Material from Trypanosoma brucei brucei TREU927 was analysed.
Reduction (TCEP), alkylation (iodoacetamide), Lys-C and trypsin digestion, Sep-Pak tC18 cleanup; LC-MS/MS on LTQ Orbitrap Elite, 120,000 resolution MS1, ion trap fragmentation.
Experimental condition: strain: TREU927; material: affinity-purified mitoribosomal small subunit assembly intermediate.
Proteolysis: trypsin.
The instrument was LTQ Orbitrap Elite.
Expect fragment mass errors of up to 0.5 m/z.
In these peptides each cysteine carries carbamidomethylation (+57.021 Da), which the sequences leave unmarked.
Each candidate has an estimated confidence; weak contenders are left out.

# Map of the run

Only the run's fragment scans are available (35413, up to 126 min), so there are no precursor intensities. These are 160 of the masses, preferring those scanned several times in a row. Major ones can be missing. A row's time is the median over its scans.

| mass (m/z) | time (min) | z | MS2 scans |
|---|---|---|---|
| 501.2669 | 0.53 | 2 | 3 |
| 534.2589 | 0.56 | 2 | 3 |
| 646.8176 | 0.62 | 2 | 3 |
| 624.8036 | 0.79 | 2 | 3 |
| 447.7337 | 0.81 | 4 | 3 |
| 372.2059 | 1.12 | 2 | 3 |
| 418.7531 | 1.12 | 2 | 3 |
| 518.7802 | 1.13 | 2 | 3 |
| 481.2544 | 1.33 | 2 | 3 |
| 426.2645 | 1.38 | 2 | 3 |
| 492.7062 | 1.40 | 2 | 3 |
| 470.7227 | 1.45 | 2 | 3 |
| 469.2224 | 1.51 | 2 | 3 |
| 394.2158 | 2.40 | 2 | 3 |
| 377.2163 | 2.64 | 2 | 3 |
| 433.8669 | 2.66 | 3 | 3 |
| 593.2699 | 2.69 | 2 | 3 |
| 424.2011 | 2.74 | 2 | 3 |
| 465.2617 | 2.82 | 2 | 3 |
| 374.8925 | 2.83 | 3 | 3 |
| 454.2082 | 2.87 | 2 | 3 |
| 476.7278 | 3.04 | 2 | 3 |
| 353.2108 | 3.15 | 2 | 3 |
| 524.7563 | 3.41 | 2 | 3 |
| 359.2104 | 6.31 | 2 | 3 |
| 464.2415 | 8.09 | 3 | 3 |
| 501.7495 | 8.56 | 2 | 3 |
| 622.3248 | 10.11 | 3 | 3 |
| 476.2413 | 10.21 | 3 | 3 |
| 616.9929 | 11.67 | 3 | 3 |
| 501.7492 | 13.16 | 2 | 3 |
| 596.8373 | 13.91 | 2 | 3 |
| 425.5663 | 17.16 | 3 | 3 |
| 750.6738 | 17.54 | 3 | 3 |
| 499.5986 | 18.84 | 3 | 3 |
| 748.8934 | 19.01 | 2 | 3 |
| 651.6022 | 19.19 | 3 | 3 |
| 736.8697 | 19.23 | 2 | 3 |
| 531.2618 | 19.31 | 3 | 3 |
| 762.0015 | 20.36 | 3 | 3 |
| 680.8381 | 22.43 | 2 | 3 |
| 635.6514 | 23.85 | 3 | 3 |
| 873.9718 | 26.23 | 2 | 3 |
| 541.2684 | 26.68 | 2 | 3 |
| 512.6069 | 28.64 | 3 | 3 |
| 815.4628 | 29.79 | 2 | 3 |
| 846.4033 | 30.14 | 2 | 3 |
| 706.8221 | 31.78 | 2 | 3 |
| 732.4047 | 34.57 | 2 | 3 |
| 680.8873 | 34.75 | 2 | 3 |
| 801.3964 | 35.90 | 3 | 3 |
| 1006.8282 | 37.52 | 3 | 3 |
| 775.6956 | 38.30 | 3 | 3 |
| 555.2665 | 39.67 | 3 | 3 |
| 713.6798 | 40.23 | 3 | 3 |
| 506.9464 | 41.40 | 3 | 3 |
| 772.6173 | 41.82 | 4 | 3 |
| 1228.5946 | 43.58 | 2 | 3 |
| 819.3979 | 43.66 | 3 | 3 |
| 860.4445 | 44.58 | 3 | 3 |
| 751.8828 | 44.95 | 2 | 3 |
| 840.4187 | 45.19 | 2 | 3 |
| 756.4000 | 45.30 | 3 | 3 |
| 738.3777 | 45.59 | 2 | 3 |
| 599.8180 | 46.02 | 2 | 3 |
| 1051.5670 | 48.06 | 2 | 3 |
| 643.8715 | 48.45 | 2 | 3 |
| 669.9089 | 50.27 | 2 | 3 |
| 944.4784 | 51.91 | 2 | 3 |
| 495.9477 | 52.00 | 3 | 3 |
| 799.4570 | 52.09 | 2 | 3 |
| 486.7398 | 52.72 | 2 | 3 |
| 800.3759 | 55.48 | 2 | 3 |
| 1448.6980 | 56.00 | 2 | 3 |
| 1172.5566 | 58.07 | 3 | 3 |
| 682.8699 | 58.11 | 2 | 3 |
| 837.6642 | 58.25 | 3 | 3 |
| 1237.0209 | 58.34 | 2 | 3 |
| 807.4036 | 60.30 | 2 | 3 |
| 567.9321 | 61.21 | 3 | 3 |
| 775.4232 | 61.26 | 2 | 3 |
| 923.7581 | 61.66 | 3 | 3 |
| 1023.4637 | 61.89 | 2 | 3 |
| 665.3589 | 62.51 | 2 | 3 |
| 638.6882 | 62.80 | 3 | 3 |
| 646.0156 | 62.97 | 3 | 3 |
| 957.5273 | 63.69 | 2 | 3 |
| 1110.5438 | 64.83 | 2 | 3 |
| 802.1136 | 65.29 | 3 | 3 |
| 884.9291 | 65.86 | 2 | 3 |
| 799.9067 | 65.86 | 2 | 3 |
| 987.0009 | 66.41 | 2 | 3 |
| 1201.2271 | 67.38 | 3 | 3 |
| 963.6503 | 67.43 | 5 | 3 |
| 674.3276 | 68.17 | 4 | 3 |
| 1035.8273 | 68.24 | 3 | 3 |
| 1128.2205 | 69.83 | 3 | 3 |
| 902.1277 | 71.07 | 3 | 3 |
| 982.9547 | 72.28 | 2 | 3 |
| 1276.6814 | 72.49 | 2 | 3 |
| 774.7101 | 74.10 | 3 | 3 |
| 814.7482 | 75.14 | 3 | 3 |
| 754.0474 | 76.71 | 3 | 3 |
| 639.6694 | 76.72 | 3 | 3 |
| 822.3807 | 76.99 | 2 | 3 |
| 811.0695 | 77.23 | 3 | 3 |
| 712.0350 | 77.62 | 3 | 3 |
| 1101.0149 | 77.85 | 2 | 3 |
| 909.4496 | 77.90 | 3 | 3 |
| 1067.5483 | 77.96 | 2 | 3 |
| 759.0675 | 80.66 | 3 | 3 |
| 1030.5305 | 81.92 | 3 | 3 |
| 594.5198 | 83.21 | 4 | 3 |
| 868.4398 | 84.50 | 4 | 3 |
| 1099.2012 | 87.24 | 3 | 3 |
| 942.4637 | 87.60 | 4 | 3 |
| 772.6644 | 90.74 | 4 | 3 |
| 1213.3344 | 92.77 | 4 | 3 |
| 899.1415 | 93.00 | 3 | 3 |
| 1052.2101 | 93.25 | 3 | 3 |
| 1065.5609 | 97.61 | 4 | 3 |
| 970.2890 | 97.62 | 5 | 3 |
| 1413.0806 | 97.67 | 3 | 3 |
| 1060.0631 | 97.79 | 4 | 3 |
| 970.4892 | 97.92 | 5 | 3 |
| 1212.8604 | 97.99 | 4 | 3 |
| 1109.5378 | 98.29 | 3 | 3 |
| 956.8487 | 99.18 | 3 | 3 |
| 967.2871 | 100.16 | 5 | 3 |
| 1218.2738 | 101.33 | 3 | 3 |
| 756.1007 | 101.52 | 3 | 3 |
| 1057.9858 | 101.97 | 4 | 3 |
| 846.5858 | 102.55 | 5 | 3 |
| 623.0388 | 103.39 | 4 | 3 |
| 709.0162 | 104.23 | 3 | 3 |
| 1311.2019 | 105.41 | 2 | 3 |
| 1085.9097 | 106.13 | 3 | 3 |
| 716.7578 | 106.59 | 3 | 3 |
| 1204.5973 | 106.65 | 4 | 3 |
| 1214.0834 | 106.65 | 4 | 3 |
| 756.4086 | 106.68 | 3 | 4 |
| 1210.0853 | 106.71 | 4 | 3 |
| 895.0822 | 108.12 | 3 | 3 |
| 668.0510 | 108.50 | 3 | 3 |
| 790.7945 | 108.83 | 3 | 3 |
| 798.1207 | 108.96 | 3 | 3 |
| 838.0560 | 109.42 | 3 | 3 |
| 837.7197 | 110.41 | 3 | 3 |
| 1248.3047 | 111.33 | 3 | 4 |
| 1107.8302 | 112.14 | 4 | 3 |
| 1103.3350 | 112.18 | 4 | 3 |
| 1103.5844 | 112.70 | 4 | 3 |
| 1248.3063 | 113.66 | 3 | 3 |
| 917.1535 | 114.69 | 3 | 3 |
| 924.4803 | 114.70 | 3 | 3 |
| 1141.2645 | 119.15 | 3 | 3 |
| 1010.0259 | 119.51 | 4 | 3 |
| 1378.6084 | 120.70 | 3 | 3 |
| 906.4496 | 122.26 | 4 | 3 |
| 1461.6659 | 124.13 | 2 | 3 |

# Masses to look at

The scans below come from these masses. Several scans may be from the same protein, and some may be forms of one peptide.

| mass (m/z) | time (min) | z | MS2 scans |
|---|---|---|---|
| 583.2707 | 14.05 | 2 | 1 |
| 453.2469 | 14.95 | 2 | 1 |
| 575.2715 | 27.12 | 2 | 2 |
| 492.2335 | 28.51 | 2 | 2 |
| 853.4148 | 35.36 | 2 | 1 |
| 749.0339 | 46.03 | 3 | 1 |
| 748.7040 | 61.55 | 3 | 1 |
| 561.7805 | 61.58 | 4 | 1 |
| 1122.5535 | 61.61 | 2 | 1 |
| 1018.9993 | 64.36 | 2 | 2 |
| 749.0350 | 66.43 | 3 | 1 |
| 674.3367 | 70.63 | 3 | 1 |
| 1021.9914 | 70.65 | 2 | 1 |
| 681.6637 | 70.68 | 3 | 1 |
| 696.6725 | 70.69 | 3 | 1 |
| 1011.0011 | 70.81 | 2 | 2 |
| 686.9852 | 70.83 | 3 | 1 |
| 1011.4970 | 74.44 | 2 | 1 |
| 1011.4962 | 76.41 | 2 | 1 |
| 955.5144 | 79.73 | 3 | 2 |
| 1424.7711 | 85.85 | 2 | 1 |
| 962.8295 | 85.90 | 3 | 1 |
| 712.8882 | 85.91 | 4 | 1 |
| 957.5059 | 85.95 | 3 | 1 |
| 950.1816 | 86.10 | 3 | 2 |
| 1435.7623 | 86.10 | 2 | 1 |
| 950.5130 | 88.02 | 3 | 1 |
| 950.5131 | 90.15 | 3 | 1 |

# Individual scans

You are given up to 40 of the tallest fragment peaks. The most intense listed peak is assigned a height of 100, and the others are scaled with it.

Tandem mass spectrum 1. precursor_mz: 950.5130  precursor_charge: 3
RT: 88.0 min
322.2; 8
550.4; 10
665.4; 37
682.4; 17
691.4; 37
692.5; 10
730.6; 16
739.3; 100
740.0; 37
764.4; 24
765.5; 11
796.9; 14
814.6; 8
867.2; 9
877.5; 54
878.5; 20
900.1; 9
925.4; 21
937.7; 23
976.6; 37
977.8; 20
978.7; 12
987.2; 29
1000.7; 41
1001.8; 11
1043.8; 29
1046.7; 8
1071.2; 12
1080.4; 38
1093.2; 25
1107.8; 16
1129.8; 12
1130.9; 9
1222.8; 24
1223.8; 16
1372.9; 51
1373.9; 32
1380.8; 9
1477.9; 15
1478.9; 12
Ions assigned: 322.2 [y2 +FR], 550.4 [y4 +DI], 665.4 [y5 +D], 764.4 [y6 +V], 877.5 [y7 +L], 976.6 [y8 +V], 1107.8 [y9 +M], 1222.8 [y10 +N(deam)], 1380.8 [y12 +GT], 1477.9 [y13 +P], 739.3 [y13 2+], 796.9 [y14 2+ +D], 925.4 [y16 2+ +EQ], 1080.4 [y19 2+ +PLV], 1000.7 [b9], 1129.8 [b10 +E], 1372.9 [b12 +QD], 814.6 [b15 2+ +PGT], 937.7 [b17 2+ +N(deam)M], 987.2 [b18 2+ +V], 1043.8 [b19 2+ +L], 1093.2 [b20 2+ +V], 730.6 [y13-H2O 2+], 1071.2 [y19-H2O 2+], 765.5 [y6 13C], 878.5 [y7 13C], 977.8 [y8 13C], 1001.8 [b9 13C], 1130.9 [b10 13C], 1223.8 [y10 13C], 1373.9 [b12 13C], 1478.9 [y13 13C]
Sequences that fit:
1. TIIHLLPLVEQDPGTN(deam)MVLVDDIFR - 98%

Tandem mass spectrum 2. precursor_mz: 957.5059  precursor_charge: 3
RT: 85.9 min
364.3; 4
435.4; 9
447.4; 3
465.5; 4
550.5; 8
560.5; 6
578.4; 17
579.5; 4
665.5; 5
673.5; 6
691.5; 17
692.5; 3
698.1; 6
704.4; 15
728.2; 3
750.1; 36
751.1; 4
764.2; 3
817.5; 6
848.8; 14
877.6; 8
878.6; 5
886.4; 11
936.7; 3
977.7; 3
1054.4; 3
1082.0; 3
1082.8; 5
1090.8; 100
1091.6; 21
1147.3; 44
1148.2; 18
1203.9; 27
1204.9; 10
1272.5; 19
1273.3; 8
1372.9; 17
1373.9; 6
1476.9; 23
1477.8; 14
Ions assigned: 435.4 [y3 +IFR], 550.5 [y4 +D], 665.5 [y5 +D], 877.6 [y7 +LV], 1476.9 [y13], 1090.8 [y19 2+], 1147.3 [y20 2+ +L], 1203.9 [y21 2+ +L], 1272.5 [y22 2+ +H], 848.8 [y22 3+], 886.4 [y23 3+ +I], 465.5 [b4], 578.4 [b5 +L], 691.5 [b6 +L], 698.1 [b12 2+], 1054.4 [b19 2+], 447.4 [b4-H2O], 560.5 [b5-H2O], 673.5 [b6-H2O], 579.5 [b5 13C], 692.5 [b6 13C], 878.6 [y7 13C], 1477.8 [y13 13C]
Sequences that fit:
1. TIIHLLPLVEQDPGTNMVLVDDIFR and a sodium ion in place of a proton (+21.982 Da), position not fixed by the fragments - 40%

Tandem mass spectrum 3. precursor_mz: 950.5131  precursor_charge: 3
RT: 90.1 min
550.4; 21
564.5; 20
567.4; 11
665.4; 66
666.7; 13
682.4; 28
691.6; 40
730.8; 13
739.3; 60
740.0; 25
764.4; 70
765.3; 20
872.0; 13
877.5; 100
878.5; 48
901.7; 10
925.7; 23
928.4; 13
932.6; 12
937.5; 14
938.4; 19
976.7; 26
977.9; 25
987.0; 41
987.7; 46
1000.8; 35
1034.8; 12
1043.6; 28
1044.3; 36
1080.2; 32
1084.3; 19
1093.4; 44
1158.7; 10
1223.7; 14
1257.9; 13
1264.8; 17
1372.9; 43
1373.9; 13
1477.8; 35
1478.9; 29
Same precursor as scan 1, but 2 min later. Recurring here: that scan's y5, y6, y7, y8, y13, y13 2+, y16 2+ and y19 2+.
Ions assigned: 550.4 [y4], 665.4 [y5 +D], 764.4 [y6 +V], 877.5 [y7 +L], 976.7 [y8 +V], 1477.8 [y13], 739.3 [y13 2+], 925.7 [y16 2+ +EQD], 1080.2 [y19 2+ +PLV], 691.6 [b6], 901.7 [b8 +PL], 1000.8 [b9 +V], 1257.9 [b11 +EQ], 1372.9 [b12 +D], 872.0 [b16 2+], 937.5 [b17 2+ +M], 987.0 [b18 2+ +V], 1043.6 [b19 2+ +L], 1093.4 [b20 2+ +V], 1264.8 [b23 2+ +DDI], 1034.8 [b19-H2O 2+], 1084.3 [b20-H2O 2+], 765.3 [y6 13C], 878.5 [y7 13C], 1373.9 [b12 13C], 1478.9 [y13 13C]
Sequences that fit:
1. TIIHLLPLVEQDPGTN(deam)MVLVDDIFR - 90%

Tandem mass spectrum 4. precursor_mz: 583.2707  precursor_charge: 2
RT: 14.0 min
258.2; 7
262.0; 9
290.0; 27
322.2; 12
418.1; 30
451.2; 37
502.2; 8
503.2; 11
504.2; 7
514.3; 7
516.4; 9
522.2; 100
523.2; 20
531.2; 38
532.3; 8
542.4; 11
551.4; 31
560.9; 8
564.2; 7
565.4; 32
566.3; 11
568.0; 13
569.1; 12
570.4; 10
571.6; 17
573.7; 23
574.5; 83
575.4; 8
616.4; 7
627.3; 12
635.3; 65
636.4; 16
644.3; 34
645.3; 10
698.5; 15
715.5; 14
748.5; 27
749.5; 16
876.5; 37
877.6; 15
Ions assigned: 322.2 [y2 +M(ox)R], 451.2 [y3 +E], 522.2 [y4 +A], 635.3 [y5 +L], 748.5 [y6 +L], 876.5 [y7 +Q], 290.0 [b2 +CE], 418.1 [b3 +Q], 531.2 [b4 +L], 644.3 [b5 +L], 514.3 [b4-NH3], 627.3 [b5-NH3], 262.0 [a2], 616.4 [a5], 503.2 [y8 2+ or a4], 574.5 [parent-H2O 2+], 523.2 [y4 13C], 532.3 [b4 13C], 636.4 [y5 13C], 645.3 [b5 13C], 749.5 [y6 13C], 877.6 [y7 13C]
Sequences that fit:
1. CEQLLAEM(ox)R - 99%

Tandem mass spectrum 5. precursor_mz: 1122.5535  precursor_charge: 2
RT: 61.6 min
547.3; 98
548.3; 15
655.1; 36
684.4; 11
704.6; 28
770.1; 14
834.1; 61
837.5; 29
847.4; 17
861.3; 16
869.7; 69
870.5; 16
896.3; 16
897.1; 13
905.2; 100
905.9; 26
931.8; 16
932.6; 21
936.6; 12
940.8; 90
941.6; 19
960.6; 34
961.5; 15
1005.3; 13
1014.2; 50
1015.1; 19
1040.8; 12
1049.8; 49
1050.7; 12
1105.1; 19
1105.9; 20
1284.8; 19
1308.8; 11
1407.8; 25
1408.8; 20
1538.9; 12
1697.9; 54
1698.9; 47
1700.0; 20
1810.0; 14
Ions assigned: 837.5 [y8], 936.6 [y9 +V], 1284.8 [y12 +YNA], 1697.9 [y15 +HYI], 547.3 [b5], 684.4 [b6 +H], 847.4 [b7 +Y], 960.6 [b8 +I], 1308.8 [b11 +YNA], 655.1 [b11 2+], 1407.8 [b12 +V], 704.6 [b12 2+], 1538.9 [b13 +M], 770.1 [b13 2+], 834.1 [b14 2+ +Q], 869.7 [b15 2+ +A], 905.2 [b16 2+ +A], 940.8 [b17 2+ +A], 1014.2 [b18 2+ +F], 1049.8 [b19 2+ +A], 932.6 [a8], 548.3 [b5 13C], 961.5 [b8 13C], 1408.8 [b12 13C], 1698.9 [y15 13C]
Sequences that fit:
1. RFGADHYIYNAVMQAAAFAK - 99%

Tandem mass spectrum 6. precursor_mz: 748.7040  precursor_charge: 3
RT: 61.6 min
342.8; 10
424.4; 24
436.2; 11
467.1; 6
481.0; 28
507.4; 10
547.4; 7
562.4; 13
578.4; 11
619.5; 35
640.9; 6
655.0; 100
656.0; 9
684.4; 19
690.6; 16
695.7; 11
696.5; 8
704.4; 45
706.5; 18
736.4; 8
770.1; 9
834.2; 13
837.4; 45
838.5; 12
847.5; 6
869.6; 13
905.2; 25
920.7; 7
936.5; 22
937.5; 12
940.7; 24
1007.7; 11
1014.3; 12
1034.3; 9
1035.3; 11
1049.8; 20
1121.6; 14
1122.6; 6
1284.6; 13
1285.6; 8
Same neutral mass as scan 5, in a different charge state and at about the same time. Shared peaks include scan 5's b15 2+, b16 2+, b17 2+, b18 2+, b19 2+, y8, y9 and y12.
Ions assigned: 436.2 [y4], 507.4 [y5 +A], 578.4 [y6 +A], 706.5 [y7 +Q], 837.4 [y8 +M], 936.5 [y9 +V], 1007.7 [y10 +A], 1121.6 [y11 +N], 1284.6 [y12 +Y], 547.4 [b5], 684.4 [b6 +H], 342.8 [b6 2+], 847.5 [b7 +Y], 424.4 [b7 2+], 481.0 [b8 2+ +I], 562.4 [b9 2+ +Y], 619.5 [b10 2+ +N], 655.0 [b11 2+ +A], 704.4 [b12 2+ +V], 770.1 [b13 2+ +M], 834.2 [b14 2+ +Q], 869.6 [b15 2+ +A], 905.2 [b16 2+ +A], 940.7 [b17 2+ +A], 1014.3 [b18 2+ +F], 1049.8 [b19 2+ +A], 838.5 [y8 13C], 937.5 [y9 13C], 1122.6 [y11 13C], 1285.6 [y12 13C]
Sequences that fit:
1. RFGADHYIYNAVMQAAAFAK - 99%

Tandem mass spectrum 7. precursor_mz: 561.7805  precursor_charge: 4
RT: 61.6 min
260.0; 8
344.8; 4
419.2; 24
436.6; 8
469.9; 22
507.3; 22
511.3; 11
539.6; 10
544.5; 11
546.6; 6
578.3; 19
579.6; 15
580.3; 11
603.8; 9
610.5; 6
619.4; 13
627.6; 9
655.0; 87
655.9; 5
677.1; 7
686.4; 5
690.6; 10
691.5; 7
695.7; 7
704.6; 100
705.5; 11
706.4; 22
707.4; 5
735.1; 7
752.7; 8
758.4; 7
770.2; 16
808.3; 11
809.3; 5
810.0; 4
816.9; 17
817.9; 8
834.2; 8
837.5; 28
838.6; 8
The same neutral mass as scan 5, at another charge and at about the same time. The peaks in common include that scan's b11 2+, b12 2+, b13 2+, b14 2+ and y8.
Ions assigned: 507.3 [y5], 578.3 [y6 +A], 706.4 [y7 +Q], 837.5 [y8 +M], 619.4 [b10 2+], 655.0 [b11 2+ +A], 704.6 [b12 2+ +V], 770.2 [b13 2+ +M], 834.2 [b14 2+ +Q], 580.3 [b15 3+ +A], 603.8 [b16 3+ +A], 627.6 [b17 3+ +A], 610.5 [b10-H2O 2+], 419.2 [y8 2+ or y4-NH3], 707.4 [y7 13C], 838.6 [y8 13C]
Sequences that fit:
1. RFGADHYIYNAVMQAAAFAK - 90%

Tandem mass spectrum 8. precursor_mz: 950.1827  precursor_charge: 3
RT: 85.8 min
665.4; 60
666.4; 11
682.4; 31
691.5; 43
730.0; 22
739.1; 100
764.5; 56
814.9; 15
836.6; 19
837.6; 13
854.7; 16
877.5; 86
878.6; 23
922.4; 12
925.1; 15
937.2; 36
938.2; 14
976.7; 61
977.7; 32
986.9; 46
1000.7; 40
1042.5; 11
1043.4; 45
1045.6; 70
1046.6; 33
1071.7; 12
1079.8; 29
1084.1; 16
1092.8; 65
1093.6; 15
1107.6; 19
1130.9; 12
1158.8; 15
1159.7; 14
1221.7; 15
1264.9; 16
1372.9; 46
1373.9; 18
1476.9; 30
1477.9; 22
Against scan 1, the neutral mass is about 0.99 Da lighter. The peaks in common include that scan's b20 2+, y5, y6, y7, y8, y9, y13 2+ and y16 2+.
Ions assigned: 665.4 [y5], 764.5 [y6 +V], 877.5 [y7 +L], 976.7 [y8 +V], 1107.6 [y9 +M], 1221.7 [y10 +N], 1476.9 [y13 +PGT], 739.1 [y13 2+], 925.1 [y16 2+ +EQD], 1079.8 [y19 2+ +PLV], 691.5 [b6], 1000.7 [b9 +PLV], 1372.9 [b12 +EQD], 814.9 [b15 2+ +PGT], 937.2 [b17 2+ +NM], 986.9 [b18 2+ +V], 1043.4 [b19 2+ +L], 1092.8 [b20 2+ +V], 730.0 [y13-H2O 2+], 666.4 [y5 13C], 878.6 [y7 13C], 977.7 [y8 13C], 1373.9 [b12 13C], 1477.9 [y13 13C]
Sequences that fit:
1. TIIHLLPLVEQDPGTNMVLVDDIFR - 90%

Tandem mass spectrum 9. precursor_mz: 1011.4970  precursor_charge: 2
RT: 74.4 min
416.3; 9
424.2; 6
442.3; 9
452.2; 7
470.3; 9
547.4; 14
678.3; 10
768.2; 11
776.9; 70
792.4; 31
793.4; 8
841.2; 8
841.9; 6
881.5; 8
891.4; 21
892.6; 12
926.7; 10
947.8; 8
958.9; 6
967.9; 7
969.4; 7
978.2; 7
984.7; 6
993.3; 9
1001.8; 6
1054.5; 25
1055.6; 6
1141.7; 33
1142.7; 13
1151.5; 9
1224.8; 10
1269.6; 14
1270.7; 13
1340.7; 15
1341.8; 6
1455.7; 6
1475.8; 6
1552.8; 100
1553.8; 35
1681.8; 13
Ions assigned: 416.3 [y4], 547.4 [y5 +M], 678.3 [y6 +M], 792.4 [y7 +N], 891.4 [y8 +V], 1054.5 [y9 +Y], 1141.7 [y10 +S], 1269.6 [y11 +Q], 1340.7 [y12 +A], 1455.7 [y13 +N(deam)], 1552.8 [y14 +P], 776.9 [y14 2+], 1681.8 [y15 +E], 926.7 [y17 2+ +GL], 470.3 [b5], 881.5 [b9], 1475.8 [b14], 768.2 [y14-H2O 2+], 452.2 [b5-H2O], 442.3 [a5], 793.4 [y7 13C], 892.6 [y8 13C], 1055.6 [y9 13C], 1142.7 [y10 13C], 1270.7 [y11 13C], 1341.8 [y12 13C], 1553.8 [y14 13C]
Sequences that fit:
1. GLGLEPN(deam)AQSYVNMMLGAR - 90%
2. GLGLEPNAQ(deam)SYVNMMLGAR - 5%
Localization is not certain.

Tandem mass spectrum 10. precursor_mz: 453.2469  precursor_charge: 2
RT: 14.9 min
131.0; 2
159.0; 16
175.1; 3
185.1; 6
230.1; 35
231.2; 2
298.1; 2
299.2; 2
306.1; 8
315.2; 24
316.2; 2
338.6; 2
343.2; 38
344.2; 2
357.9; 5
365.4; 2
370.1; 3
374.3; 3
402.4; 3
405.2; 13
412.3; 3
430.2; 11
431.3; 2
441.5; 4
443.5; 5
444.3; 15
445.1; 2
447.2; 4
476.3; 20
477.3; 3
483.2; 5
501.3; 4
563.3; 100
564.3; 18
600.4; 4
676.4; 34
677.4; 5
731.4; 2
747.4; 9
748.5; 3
Ions assigned: 175.1 [y1 +R], 306.1 [y2 +M], 405.2 [y3 +V], 476.3 [y4 +A], 563.3 [y5 +S], 676.4 [y6 +I], 338.6 [y6 2+], 747.4 [y7 +A], 374.3 [y7 2+], 159.0 [b2 +TG], 230.1 [b3 +A], 343.2 [b4 +I], 430.2 [b5 +S], 501.3 [b6 +A], 600.4 [b7 +V], 731.4 [b8 +M], 412.3 [b5-H2O], 483.2 [b6-H2O], 131.0 [a2], 315.2 [a4], 444.3 [parent-H2O 2+], 431.3 [b5 13C], 477.3 [y4 13C], 564.3 [y5 13C], 677.4 [y6 13C], 748.5 [y7 13C]
Sequences that fit:
1. TGAISAVMR - 99%

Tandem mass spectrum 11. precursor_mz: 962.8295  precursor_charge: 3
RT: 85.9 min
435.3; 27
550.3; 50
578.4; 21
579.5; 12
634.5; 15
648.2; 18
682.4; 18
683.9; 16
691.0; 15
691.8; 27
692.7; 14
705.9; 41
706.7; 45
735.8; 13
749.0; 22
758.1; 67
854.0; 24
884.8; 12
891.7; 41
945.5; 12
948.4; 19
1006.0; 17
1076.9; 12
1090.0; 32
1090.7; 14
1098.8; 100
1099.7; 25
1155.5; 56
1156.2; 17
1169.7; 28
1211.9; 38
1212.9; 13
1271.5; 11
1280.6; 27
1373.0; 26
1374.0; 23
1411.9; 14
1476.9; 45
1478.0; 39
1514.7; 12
Ions assigned: no assignments
Sequences that fit: unknown

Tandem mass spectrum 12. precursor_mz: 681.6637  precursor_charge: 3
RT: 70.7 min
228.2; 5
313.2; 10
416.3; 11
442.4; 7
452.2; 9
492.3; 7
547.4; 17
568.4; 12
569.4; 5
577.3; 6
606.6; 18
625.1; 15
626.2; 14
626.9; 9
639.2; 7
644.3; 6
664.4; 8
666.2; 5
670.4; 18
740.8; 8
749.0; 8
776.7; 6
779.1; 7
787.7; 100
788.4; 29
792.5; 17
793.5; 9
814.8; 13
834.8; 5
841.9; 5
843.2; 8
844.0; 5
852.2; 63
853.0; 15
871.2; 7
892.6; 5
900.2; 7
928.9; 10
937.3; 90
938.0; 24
Ions assigned: 416.3 [y4], 547.4 [y5 +M], 792.5 [y7 +NM], 776.7 [y14 2+], 852.2 [y15 2+ +E(na)], 937.3 [y17 2+ +GL], 492.3 [b5], 749.0 [b14 2+], 814.8 [b15 2+ +M], 871.2 [b16 2+ +L], 793.5 [y7 13C]
Sequences that fit:
1. GLGLEPNAQSYVNMMLGAR + a sodium ion in place of a proton (+21.982 Da) (site open) - 40%

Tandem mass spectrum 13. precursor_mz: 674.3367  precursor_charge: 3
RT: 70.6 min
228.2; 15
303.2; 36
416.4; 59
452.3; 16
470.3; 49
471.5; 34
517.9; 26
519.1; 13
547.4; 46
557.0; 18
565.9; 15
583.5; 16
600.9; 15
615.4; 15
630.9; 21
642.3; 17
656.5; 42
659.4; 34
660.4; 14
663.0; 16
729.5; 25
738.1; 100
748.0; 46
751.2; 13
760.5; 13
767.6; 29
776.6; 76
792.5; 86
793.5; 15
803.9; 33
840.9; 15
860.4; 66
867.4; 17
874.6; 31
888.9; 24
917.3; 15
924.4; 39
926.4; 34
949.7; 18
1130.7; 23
Compared with scan 9, the neutral mass is about 0.99 Da lighter. The peaks in common include scan 9's b5, y4, y5, y7, y14 2+ and y17 2+.
Ions assigned: 303.2 [y3 +GAR], 416.4 [y4 +L], 547.4 [y5 +M], 792.5 [y7 +NM], 776.6 [y14 2+], 840.9 [y15 2+ +E], 926.4 [y17 2+ +GL], 228.2 [b3 +GLG], 470.3 [b5 +LE], 1130.7 [b11], 565.9 [b11 2+], 615.4 [b12 2+ +V], 738.1 [b14 2+ +NM], 860.4 [b16 2+ +ML], 924.4 [b18 2+ +GA], 767.6 [y14-H2O 2+], 452.3 [b5-H2O], 949.7 [b10-H2O], 557.0 [b11-H2O 2+], 888.9 [b17 2+ or y16-H2O 2+], 793.5 [y7 13C]
Sequences that fit:
1. GLGLEPNAQSYVNMMLGAR - 99%

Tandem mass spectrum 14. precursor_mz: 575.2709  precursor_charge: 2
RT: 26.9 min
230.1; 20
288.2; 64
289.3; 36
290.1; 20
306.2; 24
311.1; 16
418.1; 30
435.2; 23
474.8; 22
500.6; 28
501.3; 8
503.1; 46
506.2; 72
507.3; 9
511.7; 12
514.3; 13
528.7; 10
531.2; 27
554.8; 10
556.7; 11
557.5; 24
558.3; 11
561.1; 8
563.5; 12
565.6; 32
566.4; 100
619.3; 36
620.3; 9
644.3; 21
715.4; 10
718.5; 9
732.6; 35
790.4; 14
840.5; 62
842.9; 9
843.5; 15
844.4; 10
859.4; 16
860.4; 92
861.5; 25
Against scan 4, the neutral mass is about 16.00 Da lighter. Recurring here: scan 4's b2, b3, b4 and b5. Shifted by that mass: scan 4's y2 to 306.2, y3 to 435.2, y4 to 506.2, y5 to 619.3, y6 to 732.6.
Ions assigned: 306.2 [y2 +MR], 435.2 [y3 +E], 506.2 [y4 +A], 619.3 [y5 +L], 732.6 [y6 +L], 860.4 [y7 +Q], 290.1 [b2 +CE], 418.1 [b3 +Q], 531.2 [b4 +L], 644.3 [b5 +L], 514.3 [b4-NH3], 715.4 [b6 or y6-NH3], 566.4 [parent-H2O 2+], 507.3 [y4 13C], 620.3 [y5 13C], 861.5 [y7 13C]
Sequences that fit:
1. CEQLLAEMR - 99%

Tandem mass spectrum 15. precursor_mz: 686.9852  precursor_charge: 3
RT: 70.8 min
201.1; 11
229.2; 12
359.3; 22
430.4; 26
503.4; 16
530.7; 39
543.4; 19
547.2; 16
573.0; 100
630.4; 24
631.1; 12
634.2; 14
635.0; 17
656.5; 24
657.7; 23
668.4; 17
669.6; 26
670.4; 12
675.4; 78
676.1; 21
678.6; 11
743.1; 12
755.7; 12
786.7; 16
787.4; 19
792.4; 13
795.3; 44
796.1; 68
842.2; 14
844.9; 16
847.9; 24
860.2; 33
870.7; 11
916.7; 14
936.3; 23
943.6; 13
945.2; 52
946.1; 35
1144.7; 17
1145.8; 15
Ions assigned: 547.2 [y5], 678.6 [y6 +M], 792.4 [y7 +N], 860.2 [y15 2+], 916.7 [y16 2+ +L], 945.2 [y17 2+ +G], 503.4 [b10 2+], 634.2 [b12 2+ +YV], 229.2 [y2-NH3]
Sequences that fit:
1. GLGLEPNAQSYVNMMLGAR, carrying a calcium ion in place of two protons (+37.947 Da) at an undetermined site - 40%

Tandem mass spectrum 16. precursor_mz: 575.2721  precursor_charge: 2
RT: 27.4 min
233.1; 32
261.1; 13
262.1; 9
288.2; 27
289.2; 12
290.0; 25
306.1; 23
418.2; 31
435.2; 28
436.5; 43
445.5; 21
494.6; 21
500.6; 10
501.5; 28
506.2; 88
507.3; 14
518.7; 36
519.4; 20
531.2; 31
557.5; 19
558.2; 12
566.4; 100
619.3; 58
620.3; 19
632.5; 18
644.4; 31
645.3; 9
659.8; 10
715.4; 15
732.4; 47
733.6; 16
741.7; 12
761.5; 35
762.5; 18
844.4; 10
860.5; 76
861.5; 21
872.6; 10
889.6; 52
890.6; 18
The same precursor as scan 14. The peaks in common include scan 14's b4, b5, y2, y3, y4, y5, y6 and y7.
Ions assigned: 306.1 [y2 +MR], 435.2 [y3 +E], 506.2 [y4 +A], 619.3 [y5 +L], 732.4 [y6 +L], 860.5 [y7 +Q], 290.0 [b2 +CE], 418.2 [b3 +Q], 531.2 [b4 +L], 644.4 [b5 +L], 844.4 [b7 +AE], 288.2 [y2-H2O], 715.4 [b6 or y6-NH3], 566.4 [parent-H2O 2+], 507.3 [y4 13C], 620.3 [y5 13C], 645.3 [b5 13C], 733.6 [y6 13C], 861.5 [y7 13C]
Sequences that fit:
1. CEQLLAEMR - 99%

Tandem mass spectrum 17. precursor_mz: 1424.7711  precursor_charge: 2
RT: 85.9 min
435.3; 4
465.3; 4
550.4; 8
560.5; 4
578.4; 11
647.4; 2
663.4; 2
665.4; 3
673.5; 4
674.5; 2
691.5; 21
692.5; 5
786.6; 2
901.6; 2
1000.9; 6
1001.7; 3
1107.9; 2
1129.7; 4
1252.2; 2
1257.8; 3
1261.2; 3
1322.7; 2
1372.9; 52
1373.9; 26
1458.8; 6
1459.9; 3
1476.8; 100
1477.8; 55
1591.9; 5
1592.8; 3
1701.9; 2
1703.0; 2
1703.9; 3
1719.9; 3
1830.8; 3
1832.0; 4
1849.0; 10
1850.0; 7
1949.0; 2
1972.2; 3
Same neutral mass as scan 8, in a different charge state and at about the same time. Shared peaks include scan 8's b6, b9, b12, y5 and y13.
Ions assigned: 435.3 [y3 +IFR], 550.4 [y4 +D], 665.4 [y5 +D], 1322.7 [y11], 1476.8 [y13 +PG], 1591.9 [y14 +D], 1719.9 [y15 +Q], 1849.0 [y16 +E], 1261.2 [y22 2+], 465.3 [b4], 578.4 [b5 +L], 691.5 [b6 +L], 901.6 [b8 +PL], 1000.9 [b9 +V], 1129.7 [b10 +E], 1257.8 [b11 +Q], 1372.9 [b12 +D], 1972.2 [b18], 647.4 [y5-H2O], 1458.8 [y13-H2O], 1701.9 [y15-H2O], 1830.8 [y16-H2O], 1832.0 [y16-NH3], 1252.2 [y22-H2O 2+], 560.5 [b5-H2O], 673.5 [b6-H2O], 663.4 [a6], 692.5 [b6 13C], 1001.7 [b9 13C], 1373.9 [b12 13C], 1477.8 [y13 13C], 1592.8 [y14 13C], 1703.0 [y15-H2O 13C], 1850.0 [y16 13C]
Sequences that fit:
1. TIIHLLPLVEQDPGTNMVLVDDIFR - 99%

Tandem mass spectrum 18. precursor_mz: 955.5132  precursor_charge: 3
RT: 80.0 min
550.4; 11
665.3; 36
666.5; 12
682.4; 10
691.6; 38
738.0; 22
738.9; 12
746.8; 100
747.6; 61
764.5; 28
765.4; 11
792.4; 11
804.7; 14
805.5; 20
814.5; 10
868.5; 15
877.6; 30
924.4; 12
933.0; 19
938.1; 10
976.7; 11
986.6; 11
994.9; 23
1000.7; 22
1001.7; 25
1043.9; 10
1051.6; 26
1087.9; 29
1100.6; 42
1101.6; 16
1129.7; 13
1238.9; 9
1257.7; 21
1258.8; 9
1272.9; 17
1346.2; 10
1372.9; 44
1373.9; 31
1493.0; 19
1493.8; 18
Relative to scan 17, the neutral mass is about 15.99 Da heavier. The peaks in common include scan 17's b6, b9, b10, b11, b12, y4 and y5.
Ions assigned: 550.4 [y4], 665.3 [y5 +D], 764.5 [y6 +V], 877.6 [y7 +L], 976.7 [y8 +V], 746.8 [y13 2+], 804.7 [y14 2+ +D], 868.5 [y15 2+ +Q], 933.0 [y16 2+ +E], 1087.9 [y19 2+ +PLV], 691.6 [b6], 1000.7 [b9 +PLV], 1129.7 [b10 +E], 1257.7 [b11 +Q], 1372.9 [b12 +D], 814.5 [b15 2+ +PGT], 994.9 [b18 2+ +NM(ox)V], 1051.6 [b19 2+ +L], 1100.6 [b20 2+ +V], 1346.2 [b24 2+], 738.0 [y13-H2O 2+], 805.5 [b15-H2O 2+], 666.5 [y5 13C], 765.4 [y6 13C], 1258.8 [b11 13C], 1373.9 [b12 13C]
Sequences that fit:
1. TIIHLLPLVEQDPGTNM(ox)VLVDDIFR - 99%

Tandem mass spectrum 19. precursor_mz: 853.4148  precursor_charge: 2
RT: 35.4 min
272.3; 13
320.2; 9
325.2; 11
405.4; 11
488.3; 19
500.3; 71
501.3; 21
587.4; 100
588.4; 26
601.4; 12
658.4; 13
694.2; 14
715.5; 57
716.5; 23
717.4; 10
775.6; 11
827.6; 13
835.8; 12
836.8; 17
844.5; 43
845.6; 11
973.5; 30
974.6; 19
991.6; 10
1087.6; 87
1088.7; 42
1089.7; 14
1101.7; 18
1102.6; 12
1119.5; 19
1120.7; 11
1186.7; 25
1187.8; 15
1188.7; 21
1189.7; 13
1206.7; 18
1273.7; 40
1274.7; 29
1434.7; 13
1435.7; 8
Ions assigned: 272.3 [y2 +PR], 500.3 [y4 +PM], 587.4 [y5 +S], 658.4 [y6 +A], 715.5 [y7 +G], 973.5 [y9 +EE], 1087.6 [y10 +N], 1186.7 [y11 +V], 1273.7 [y12 +S], 694.2 [y13 2+ +L], 775.6 [y14 2+ +Y], 320.2 [b3 +VGY], 991.6 [b9], 1119.5 [b11 +GA], 1206.7 [b12 +S], 1434.7 [b14 +PM], 601.4 [b6-H2O], 1101.7 [b11-H2O], 1188.7 [b12-H2O], 405.4 [a4], 501.3 [y4 13C], 588.4 [y5 13C], 1088.7 [y10 13C], 1120.7 [b11 13C], 1187.8 [y11 13C], 1274.7 [y12 13C], 1435.7 [b14 13C]
Sequences that fit:
1. VGYLSVNEEGASPMPR - 99%

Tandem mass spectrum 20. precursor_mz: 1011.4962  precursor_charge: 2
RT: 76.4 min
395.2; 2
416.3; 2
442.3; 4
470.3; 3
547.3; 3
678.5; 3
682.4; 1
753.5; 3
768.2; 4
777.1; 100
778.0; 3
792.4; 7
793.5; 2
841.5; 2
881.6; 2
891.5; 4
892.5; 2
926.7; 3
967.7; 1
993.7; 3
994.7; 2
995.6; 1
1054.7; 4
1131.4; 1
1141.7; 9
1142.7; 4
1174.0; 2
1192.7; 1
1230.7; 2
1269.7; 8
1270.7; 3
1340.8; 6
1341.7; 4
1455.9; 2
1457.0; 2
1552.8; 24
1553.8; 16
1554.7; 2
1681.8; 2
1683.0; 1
Same precursor as scan 9, but 2 min later. The peaks in common include that scan's y9, y10, y11, y12, y13, y14, y14 2+ and y17 2+.
Ions assigned: 416.3 [y4], 547.3 [y5 +M], 678.5 [y6 +M], 792.4 [y7 +N], 891.5 [y8 +V], 1054.7 [y9 +Y], 1141.7 [y10 +S], 1269.7 [y11 +Q], 1340.8 [y12 +A], 1455.9 [y13 +N(deam)], 1552.8 [y14 +P], 777.1 [y14 2+], 926.7 [y17 2+ +GLE], 470.3 [b5], 682.4 [b7 +PN(deam)], 753.5 [b8 +A], 881.6 [b9 +Q], 1230.7 [b12 +SYV], 442.3 [a5], 793.5 [y7 13C], 892.5 [y8 13C], 1142.7 [y10 13C], 1270.7 [y11 13C], 1341.7 [y12 13C], 1457.0 [y13 13C], 1553.8 [y14 13C]
Sequences that fit:
1. GLGLEPN(deam)AQSYVNMMLGAR - 98%

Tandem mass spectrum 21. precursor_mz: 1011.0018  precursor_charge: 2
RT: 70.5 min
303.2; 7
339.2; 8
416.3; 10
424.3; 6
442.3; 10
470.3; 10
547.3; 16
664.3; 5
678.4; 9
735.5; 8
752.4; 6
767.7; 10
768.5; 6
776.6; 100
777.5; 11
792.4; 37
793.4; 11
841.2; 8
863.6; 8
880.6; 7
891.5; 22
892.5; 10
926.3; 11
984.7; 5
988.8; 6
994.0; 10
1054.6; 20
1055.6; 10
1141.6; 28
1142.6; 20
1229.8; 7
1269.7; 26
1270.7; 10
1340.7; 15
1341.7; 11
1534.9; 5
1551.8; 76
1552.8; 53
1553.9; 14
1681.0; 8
Same neutral mass as scan 13, at another charge and at about the same time. The peaks in common include scan 13's b5, y3, y4, y5, y7, y14 2+, y15 2+ and y17 2+.
Ions assigned: 303.2 [y3 +GAR], 416.3 [y4 +L], 547.3 [y5 +M], 678.4 [y6 +M], 792.4 [y7 +N], 891.5 [y8 +V], 1054.6 [y9 +Y], 1141.6 [y10 +S], 1269.7 [y11 +Q], 1340.7 [y12 +A], 1551.8 [y14 +PN], 776.6 [y14 2+], 1681.0 [y15 +E], 841.2 [y15 2+], 926.3 [y17 2+ +GL], 470.3 [b5], 752.4 [b8 +PNA], 880.6 [b9 +Q], 1229.8 [b12 +SYV], 1534.9 [y14-NH3], 767.7 [y14-H2O 2+], 664.3 [b7-NH3], 735.5 [b8-NH3], 863.6 [b9-NH3], 442.3 [a5], 793.4 [y7 13C], 892.5 [y8 13C], 1055.6 [y9 13C], 1142.6 [y10 13C], 1270.7 [y11 13C], 1341.7 [y12 13C], 1552.8 [y14 13C]
Sequences that fit:
1. GLGLEPNAQSYVNMMLGAR - 99%

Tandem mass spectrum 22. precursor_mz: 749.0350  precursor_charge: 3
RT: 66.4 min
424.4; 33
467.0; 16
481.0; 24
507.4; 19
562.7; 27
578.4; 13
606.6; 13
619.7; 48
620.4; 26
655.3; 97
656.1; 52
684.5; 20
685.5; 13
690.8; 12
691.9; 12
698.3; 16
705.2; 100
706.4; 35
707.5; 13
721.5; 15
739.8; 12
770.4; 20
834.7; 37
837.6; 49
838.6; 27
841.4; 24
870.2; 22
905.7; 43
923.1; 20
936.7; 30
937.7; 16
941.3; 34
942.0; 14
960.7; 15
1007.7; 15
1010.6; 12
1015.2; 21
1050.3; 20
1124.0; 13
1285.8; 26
Compared with scan 7, the neutral mass is about 0.99 Da heavier. Recurring here: scan 7's b10 2+, b11 2+, b13 2+, y5, y6 and y8.
Ions assigned: 507.4 [y5], 578.4 [y6 +A], 837.6 [y8 +MQ], 936.7 [y9 +V], 1007.7 [y10 +A], 1285.8 [y12 +YN(deam)], 684.5 [b6], 424.4 [b7 2+ +Y], 960.7 [b8 +I], 481.0 [b8 2+], 562.7 [b9 2+ +Y], 619.7 [b10 2+ +N(deam)], 655.3 [b11 2+ +A], 705.2 [b12 2+ +V], 770.4 [b13 2+ +M], 834.7 [b14 2+ +Q], 870.2 [b15 2+ +A], 905.7 [b16 2+ +A], 941.3 [b17 2+ +A], 1050.3 [b19 2+ +FA], 838.6 [y8 13C], 937.7 [y9 13C]
Sequences that fit:
1. RFGADHYIYN(deam)AVMQAAAFAK - 90%

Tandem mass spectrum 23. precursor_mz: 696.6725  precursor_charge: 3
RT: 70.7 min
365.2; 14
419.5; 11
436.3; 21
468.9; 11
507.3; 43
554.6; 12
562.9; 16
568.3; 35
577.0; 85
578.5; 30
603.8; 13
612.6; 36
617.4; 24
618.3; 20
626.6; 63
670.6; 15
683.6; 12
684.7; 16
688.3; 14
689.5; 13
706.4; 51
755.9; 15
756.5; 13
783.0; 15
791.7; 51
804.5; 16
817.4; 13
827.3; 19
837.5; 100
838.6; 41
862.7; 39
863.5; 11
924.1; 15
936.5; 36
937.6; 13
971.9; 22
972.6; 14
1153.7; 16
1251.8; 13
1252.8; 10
Against scan 6, the neutral mass is about 156.09 Da lighter. The peaks in common include scan 6's y4, y5, y6, y7 and y8. Shifted by that mass, divided by the ion's charge: that scan's b11 2+ to 577.0 (b10 2+ here), b12 2+ to 626.6 (b11 2+ here), b14 2+ to 755.9 (b13 2+ here), b15 2+ to 791.7 (b14 2+ here), b16 2+ to 827.3 (b15 2+ here).
Ions assigned: 365.2 [y3 +FAK], 436.3 [y4 +A], 507.3 [y5 +A], 578.5 [y6 +A], 706.4 [y7 +Q], 837.5 [y8 +M], 419.5 [y8 2+], 468.9 [y9 2+ +V], 804.5 [b7], 577.0 [b10 2+ +YNA], 1251.8 [b11 +V], 626.6 [b11 2+], 755.9 [b13 2+ +MQ], 791.7 [b14 2+ +A], 827.3 [b15 2+ +A], 862.7 [b16 2+ +A], 971.9 [b18 2+ +FA], 617.4 [b11-H2O 2+], 838.6 [y8 13C], 1252.8 [b11 13C]
Sequences that fit:
1. FGADHYIYNAVMQAAAFAK - 99%

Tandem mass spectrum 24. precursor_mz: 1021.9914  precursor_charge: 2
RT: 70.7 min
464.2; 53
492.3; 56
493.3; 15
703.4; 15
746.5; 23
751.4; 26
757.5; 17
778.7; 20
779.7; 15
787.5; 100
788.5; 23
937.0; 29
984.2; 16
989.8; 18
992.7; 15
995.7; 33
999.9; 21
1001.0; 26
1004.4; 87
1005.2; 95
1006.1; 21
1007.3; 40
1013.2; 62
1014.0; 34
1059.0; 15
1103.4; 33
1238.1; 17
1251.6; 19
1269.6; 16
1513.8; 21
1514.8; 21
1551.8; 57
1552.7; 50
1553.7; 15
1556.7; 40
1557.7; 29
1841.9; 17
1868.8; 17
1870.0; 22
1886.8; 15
Ions assigned: 1269.6 [y11], 1551.8 [y14 +PNA], 937.0 [y17 2+ +GLE(na)], 492.3 [b5], 703.4 [b7 +PN], 1251.6 [b12], 1868.8 [b18], 757.5 [b8-NH3], 464.2 [a5], 746.5 [a8], 1013.2 [parent-H2O 2+], 493.3 [b5 13C], 1552.7 [y14 13C], 1870.0 [b18 13C]
Sequences that fit:
1. GLGLEPNAQSYVNMMLGAR + a sodium ion in place of a proton (+21.982 Da) (site open) - 40%

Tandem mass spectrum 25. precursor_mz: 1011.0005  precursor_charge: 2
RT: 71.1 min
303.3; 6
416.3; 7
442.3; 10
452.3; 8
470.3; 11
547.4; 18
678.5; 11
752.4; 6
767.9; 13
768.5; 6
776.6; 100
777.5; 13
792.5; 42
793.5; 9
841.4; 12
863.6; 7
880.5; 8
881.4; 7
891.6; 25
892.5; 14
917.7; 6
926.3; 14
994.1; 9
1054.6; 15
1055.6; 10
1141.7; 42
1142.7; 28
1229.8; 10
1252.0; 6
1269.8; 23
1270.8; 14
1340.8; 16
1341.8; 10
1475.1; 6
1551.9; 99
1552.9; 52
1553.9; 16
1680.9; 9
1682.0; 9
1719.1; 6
Same neutral mass as scan 13, at another charge and at about the same time. Recurring here: that scan's b5, y3, y4, y5, y7, y14 2+, y15 2+ and y17 2+.
Ions assigned: 303.3 [y3 +GAR], 416.3 [y4 +L], 547.4 [y5 +M], 678.5 [y6 +M], 792.5 [y7 +N], 891.6 [y8 +V], 1054.6 [y9 +Y], 1141.7 [y10 +S], 1269.8 [y11 +Q], 1340.8 [y12 +A], 1551.9 [y14 +PN], 776.6 [y14 2+], 1680.9 [y15 +E], 841.4 [y15 2+], 926.3 [y17 2+ +GL], 470.3 [b5], 752.4 [b8 +PNA], 880.5 [b9 +Q], 1229.8 [b12 +SYV], 452.3 [b5-H2O], 863.6 [b9-NH3], 442.3 [a5], 793.5 [y7 13C], 892.5 [y8 13C], 1055.6 [y9 13C], 1142.7 [y10 13C], 1270.8 [y11 13C], 1341.8 [y12 13C], 1552.9 [y14 13C], 1682.0 [y15 13C]
Sequences that fit:
1. GLGLEPNAQSYVNMMLGAR - 99%

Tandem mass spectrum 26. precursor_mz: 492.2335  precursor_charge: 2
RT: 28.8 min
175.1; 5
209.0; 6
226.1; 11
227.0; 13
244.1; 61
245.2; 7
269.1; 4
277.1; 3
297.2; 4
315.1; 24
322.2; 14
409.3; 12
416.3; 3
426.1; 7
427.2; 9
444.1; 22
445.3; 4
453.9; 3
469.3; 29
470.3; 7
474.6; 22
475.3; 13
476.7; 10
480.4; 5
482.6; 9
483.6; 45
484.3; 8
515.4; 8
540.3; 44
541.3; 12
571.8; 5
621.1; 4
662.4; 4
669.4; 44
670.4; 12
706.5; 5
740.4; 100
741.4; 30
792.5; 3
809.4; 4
Ions assigned: 175.1 [y1 +R], 322.2 [y2 +F], 469.3 [y3 +F], 540.3 [y4 +A], 669.4 [y5 +E], 740.4 [y6 +A], 244.1 [b2 +DQ], 315.1 [b3 +A], 444.1 [b4 +E], 515.4 [b5 +A], 662.4 [b6 +F], 809.4 [b7 +F], 226.1 [b2-H2O], 227.0 [b2-NH3], 297.2 [b3-H2O], 426.1 [b4-H2O], 427.2 [b4-NH3], 792.5 [b7-NH3], 416.3 [a4], 483.6 [parent-H2O 2+], 445.3 [b4 13C], 470.3 [y3 13C], 541.3 [y4 13C], 670.4 [y5 13C], 741.4 [y6 13C]
Sequences that fit:
1. DQAEAFFR - 99%

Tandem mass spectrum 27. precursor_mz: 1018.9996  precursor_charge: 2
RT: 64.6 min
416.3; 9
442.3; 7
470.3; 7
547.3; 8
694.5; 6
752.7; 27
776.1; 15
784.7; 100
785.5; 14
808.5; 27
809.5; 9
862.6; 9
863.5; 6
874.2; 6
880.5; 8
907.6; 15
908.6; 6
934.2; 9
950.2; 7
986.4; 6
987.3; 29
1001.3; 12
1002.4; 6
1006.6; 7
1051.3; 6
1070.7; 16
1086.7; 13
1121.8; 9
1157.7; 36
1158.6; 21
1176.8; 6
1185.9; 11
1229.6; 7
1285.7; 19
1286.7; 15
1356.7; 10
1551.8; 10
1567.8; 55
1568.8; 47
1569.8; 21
Relative to scan 21, the neutral mass is about 16.00 Da heavier. The peaks in common include that scan's b5, b8, b9, y4 and y5. Moved by the same mass: scan 21's y6 to 694.5, y7 to 808.5, y8 to 907.6, y9 to 1070.7, y10 to 1157.7.
Ions assigned: 416.3 [y4], 547.3 [y5 +M], 694.5 [y6 +M(ox)], 808.5 [y7 +N], 907.6 [y8 +V], 1070.7 [y9 +Y], 1157.7 [y10 +S], 1285.7 [y11 +Q], 1356.7 [y12 +A], 1567.8 [y14 +PN], 784.7 [y14 2+], 934.2 [y17 2+ +GLE], 470.3 [b5], 752.7 [b8 +PNA], 880.5 [b9 +Q], 862.6 [b9-H2O], 442.3 [a5], 809.5 [y7 13C], 908.6 [y8 13C], 1158.6 [y10 13C], 1286.7 [y11 13C], 1568.8 [y14 13C]
Sequences that fit:
1. GLGLEPNAQSYVNM(ox)MLGAR - 80%
2. GLGLEPNAQSYVNMM(ox)LGAR - 15%
Localization is not certain.

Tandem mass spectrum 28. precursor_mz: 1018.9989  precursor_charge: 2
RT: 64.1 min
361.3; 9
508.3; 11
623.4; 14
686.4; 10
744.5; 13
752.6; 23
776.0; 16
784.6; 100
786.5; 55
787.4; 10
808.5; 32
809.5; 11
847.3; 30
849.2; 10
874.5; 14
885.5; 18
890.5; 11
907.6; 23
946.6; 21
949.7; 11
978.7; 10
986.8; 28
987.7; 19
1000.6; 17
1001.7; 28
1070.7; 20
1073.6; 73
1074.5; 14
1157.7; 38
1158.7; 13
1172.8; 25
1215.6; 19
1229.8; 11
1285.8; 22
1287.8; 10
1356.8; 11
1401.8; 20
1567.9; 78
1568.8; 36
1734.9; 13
Relative to scan 21, this peptide measures about 15.99 Da heavier. The peaks in common include scan 21's b8 and b12. Moved by the same mass: scan 21's y7 to 808.5, y8 to 907.6, y9 to 1070.7, y10 to 1157.7, y11 to 1285.8.
Ions assigned: 808.5 [y7], 907.6 [y8 +V], 1070.7 [y9 +Y], 1157.7 [y10 +S], 1285.8 [y11 +Q], 1356.8 [y12 +A], 1567.9 [y14 +PN], 784.6 [y14 2+], 849.2 [y15 2+ +E], 752.6 [b8], 1229.8 [b12], 1734.9 [b16], 890.5 [y8-NH3], 949.7 [b10-H2O], 809.5 [y7 13C], 1158.7 [y10 13C], 1568.8 [y14 13C]
Sequences that fit:
1. GLGLEPNAQSYVNM(ox)MLGAR - 65%
2. GLGLEPNAQSYVNMM(ox)LGAR - 35%
Localization is not certain.

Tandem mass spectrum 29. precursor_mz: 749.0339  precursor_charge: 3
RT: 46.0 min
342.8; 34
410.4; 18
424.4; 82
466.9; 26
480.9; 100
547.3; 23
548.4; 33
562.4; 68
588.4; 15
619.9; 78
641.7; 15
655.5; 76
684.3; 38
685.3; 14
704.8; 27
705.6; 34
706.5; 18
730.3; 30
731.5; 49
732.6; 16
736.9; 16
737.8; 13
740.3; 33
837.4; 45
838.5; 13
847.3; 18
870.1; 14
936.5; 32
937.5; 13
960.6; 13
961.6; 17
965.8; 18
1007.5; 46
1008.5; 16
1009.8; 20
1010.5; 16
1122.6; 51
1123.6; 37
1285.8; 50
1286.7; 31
The same precursor as scan 22, but 20 min earlier. The peaks in common include scan 22's b10 2+, b11 2+, b12 2+, b15 2+, y8, y9, y10 and y12.
Ions assigned: 837.4 [y8], 936.5 [y9 +V], 1007.5 [y10 +A], 1122.6 [y11 +N(deam)], 1285.8 [y12 +Y], 547.3 [b5], 684.3 [b6 +H], 342.8 [b6 2+], 847.3 [b7 +Y], 424.4 [b7 2+], 960.6 [b8 +I], 480.9 [b8 2+], 619.9 [b10 2+ +YN(deam)], 655.5 [b11 2+ +A], 704.8 [b12 2+ +V], 870.1 [b15 2+ +MQA], 685.3 [b6 13C], 838.5 [y8 13C], 937.5 [y9 13C], 1008.5 [y10 13C], 1286.7 [y12 13C]
Sequences that fit:
1. RFGADHYIYN(deam)AVMQAAAFAK - 99%

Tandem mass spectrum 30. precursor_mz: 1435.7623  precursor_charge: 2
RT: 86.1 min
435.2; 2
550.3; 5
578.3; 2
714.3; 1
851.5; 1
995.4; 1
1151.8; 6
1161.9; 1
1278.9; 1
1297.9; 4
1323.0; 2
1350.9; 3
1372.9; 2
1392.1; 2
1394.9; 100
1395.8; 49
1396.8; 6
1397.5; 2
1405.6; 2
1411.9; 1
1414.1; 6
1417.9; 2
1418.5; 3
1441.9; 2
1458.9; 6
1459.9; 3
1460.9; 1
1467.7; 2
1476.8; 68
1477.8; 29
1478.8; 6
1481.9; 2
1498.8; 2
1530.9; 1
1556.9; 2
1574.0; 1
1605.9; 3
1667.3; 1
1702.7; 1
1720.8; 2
Ions assigned: 550.3 [y4], 1476.8 [y13], 1151.8 [b10], 1394.9 [b12 +QD], 1458.9 [y13-H2O], 1530.9 [b14-H2O], 1395.8 [b12 13C], 1459.9 [y13-H2O 13C], 1477.8 [y13 13C]
Sequences that fit:
1. TIIHLLPLVEQDPGTNMVLVDDIFR + a sodium ion in place of a proton (+21.982 Da) (site open) - 40%

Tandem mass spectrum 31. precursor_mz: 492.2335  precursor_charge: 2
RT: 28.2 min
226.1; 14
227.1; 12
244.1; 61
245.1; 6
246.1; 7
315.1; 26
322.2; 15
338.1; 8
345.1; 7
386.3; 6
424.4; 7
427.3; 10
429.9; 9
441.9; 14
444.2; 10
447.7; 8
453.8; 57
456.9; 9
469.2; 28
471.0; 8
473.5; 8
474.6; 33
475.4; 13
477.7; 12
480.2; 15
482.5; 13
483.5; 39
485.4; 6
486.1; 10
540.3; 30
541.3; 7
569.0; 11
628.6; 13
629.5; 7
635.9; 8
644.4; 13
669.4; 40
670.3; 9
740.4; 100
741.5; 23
The same precursor as scan 26. The peaks in common include that scan's b2, b3, b4, y2, y3, y4, y5 and y6.
Ions assigned: 322.2 [y2 +FR], 469.2 [y3 +F], 540.3 [y4 +A], 669.4 [y5 +E], 740.4 [y6 +A], 244.1 [b2 +DQ], 315.1 [b3 +A], 444.2 [b4 +E], 226.1 [b2-H2O], 483.5 [parent-H2O 2+], 541.3 [y4 13C], 670.3 [y5 13C], 741.5 [y6 13C]
Sequences that fit:
1. DQAEAFFR - 99%

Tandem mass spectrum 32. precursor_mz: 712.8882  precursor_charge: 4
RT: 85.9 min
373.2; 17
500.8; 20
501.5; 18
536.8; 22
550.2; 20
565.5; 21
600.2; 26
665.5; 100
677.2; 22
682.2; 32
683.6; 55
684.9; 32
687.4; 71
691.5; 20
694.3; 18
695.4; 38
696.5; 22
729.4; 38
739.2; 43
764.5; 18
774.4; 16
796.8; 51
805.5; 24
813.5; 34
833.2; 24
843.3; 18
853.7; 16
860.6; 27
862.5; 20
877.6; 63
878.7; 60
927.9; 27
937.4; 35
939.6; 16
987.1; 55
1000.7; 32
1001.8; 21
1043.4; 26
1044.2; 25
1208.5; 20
The same neutral mass as scan 8, in a different charge state and at about the same time. Shared peaks include scan 8's b6, b9, b17 2+, b19 2+, y5, y6, y7 and y13 2+.
Ions assigned: 550.2 [y4], 665.5 [y5 +D], 764.5 [y6 +V], 877.6 [y7 +L], 739.2 [y13 2+], 796.8 [y14 2+ +D], 691.5 [b6], 1000.7 [b9 +PLV], 500.8 [b9 2+], 565.5 [b10 2+ +E], 937.4 [b17 2+], 1043.4 [b19 2+ +VL], 805.5 [b15-H2O 2+], 862.5 [b16-H2O 2+], 860.6 [y15 2+ or y7-NH3], 1001.8 [b9 13C]
Sequences that fit:
1. TIIHLLPLVEQDPGTNMVLVDDIFR - 90%

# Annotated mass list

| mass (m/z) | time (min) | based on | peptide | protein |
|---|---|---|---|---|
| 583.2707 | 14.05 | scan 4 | CEQLLAEM(ox)R | Mitochondrial RNA binding complex 1 subunit (Q38CK0) |
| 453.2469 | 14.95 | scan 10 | TGAISAVMR | Mitochondrial RNA binding complex 1 subunit (Q38CK0) |
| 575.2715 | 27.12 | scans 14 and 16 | CEQLLAEMR | Mitochondrial RNA binding complex 1 subunit (Q38CK0) |
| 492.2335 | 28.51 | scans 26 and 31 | DQAEAFFR | Mitochondrial RNA binding complex 1 subunit (Q38CK0) |
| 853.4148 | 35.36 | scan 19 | VGYLSVNEEGASPMPR | Mitochondrial RNA binding complex 1 subunit (Q38CK0) |
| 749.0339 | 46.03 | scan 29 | RFGADHYIYN(deam)AVMQAAAFAK | Mitochondrial RNA binding complex 1 subunit (Q38CK0) |
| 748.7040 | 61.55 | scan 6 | RFGADHYIYNAVMQAAAFAK | Mitochondrial RNA binding complex 1 subunit (Q38CK0) |
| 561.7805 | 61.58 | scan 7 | RFGADHYIYNAVMQAAAFAK | Mitochondrial RNA binding complex 1 subunit (Q38CK0) |
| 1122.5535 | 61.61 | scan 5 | RFGADHYIYNAVMQAAAFAK | Mitochondrial RNA binding complex 1 subunit (Q38CK0) |
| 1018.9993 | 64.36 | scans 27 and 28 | GLGLEPNAQSYVNM(ox)MLGAR (site uncertain) | Mitochondrial RNA binding complex 1 subunit (Q38CK0) |
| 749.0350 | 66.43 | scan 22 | RFGADHYIYN(deam)AVMQAAAFAK | Mitochondrial RNA binding complex 1 subunit (Q38CK0) |
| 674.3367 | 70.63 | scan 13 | GLGLEPNAQSYVNMMLGAR | Mitochondrial RNA binding complex 1 subunit (Q38CK0) |
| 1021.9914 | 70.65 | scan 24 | GLGLEPNAQSYVNMMLGAR + a sodium ion in place of a proton (+21.982 Da) (site open) (only a guess) | Mitochondrial RNA binding complex 1 subunit (Q38CK0), if the peptide is right |
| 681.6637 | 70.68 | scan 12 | GLGLEPNAQSYVNMMLGAR, carrying a sodium ion in place of a proton (+21.982 Da) at an undetermined site (only a guess) | Mitochondrial RNA binding complex 1 subunit (Q38CK0), if the peptide is right |
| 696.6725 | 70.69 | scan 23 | FGADHYIYNAVMQAAAFAK | Mitochondrial RNA binding complex 1 subunit (Q38CK0) |
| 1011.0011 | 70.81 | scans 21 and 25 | GLGLEPNAQSYVNMMLGAR | Mitochondrial RNA binding complex 1 subunit (Q38CK0) |
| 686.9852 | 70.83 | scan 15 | GLGLEPNAQSYVNMMLGAR, carrying a calcium ion in place of two protons (+37.947 Da) at an undetermined site (only a guess) | Mitochondrial RNA binding complex 1 subunit (Q38CK0), if the peptide is right |
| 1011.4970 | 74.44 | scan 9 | GLGLEPN(deam)AQSYVNMMLGAR (site uncertain) | Mitochondrial RNA binding complex 1 subunit (Q38CK0) |
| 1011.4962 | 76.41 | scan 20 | GLGLEPN(deam)AQSYVNMMLGAR | Mitochondrial RNA binding complex 1 subunit (Q38CK0) |
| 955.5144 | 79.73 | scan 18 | TIIHLLPLVEQDPGTNM(ox)VLVDDIFR | Mitochondrial RNA binding complex 1 subunit (Q38CK0) |
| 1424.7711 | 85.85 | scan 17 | TIIHLLPLVEQDPGTNMVLVDDIFR | Mitochondrial RNA binding complex 1 subunit (Q38CK0) |
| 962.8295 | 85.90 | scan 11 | unassigned | - |
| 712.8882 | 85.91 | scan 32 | TIIHLLPLVEQDPGTNMVLVDDIFR | Mitochondrial RNA binding complex 1 subunit (Q38CK0) |
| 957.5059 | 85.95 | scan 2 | TIIHLLPLVEQDPGTNMVLVDDIFR with a sodium ion in place of a proton (+21.982 Da); the site is not settled (only a guess) | Mitochondrial RNA binding complex 1 subunit (Q38CK0), if the peptide is right |
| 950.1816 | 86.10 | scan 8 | TIIHLLPLVEQDPGTNMVLVDDIFR | Mitochondrial RNA binding complex 1 subunit (Q38CK0) |
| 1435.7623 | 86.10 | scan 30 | TIIHLLPLVEQDPGTNMVLVDDIFR with a sodium ion in place of a proton (+21.982 Da) (unlocalised) (only a guess) | Mitochondrial RNA binding complex 1 subunit (Q38CK0), if the peptide is right |
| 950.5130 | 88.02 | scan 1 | TIIHLLPLVEQDPGTN(deam)MVLVDDIFR | Mitochondrial RNA binding complex 1 subunit (Q38CK0) |
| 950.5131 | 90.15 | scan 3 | TIIHLLPLVEQDPGTN(deam)MVLVDDIFR | Mitochondrial RNA binding complex 1 subunit (Q38CK0) |

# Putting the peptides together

- Scans 1, 3, 4, 5, 6, 7, 8, 9, 10, 13, 14, 16, 17, 18, 19, 20, 21, 22, 23, 25, 26, 27, 28, 29, 31 and 32: 8 peptides of Mitochondrial RNA binding complex 1 subunit (Tb10.70.7960, Q38CK0). These scans cover residues 110-134, 139-158, 163-190, 197-204, 209-217 and 239-254 of its 342 residues. Scans 2, 12, 15, 24 and 30 may belong here too.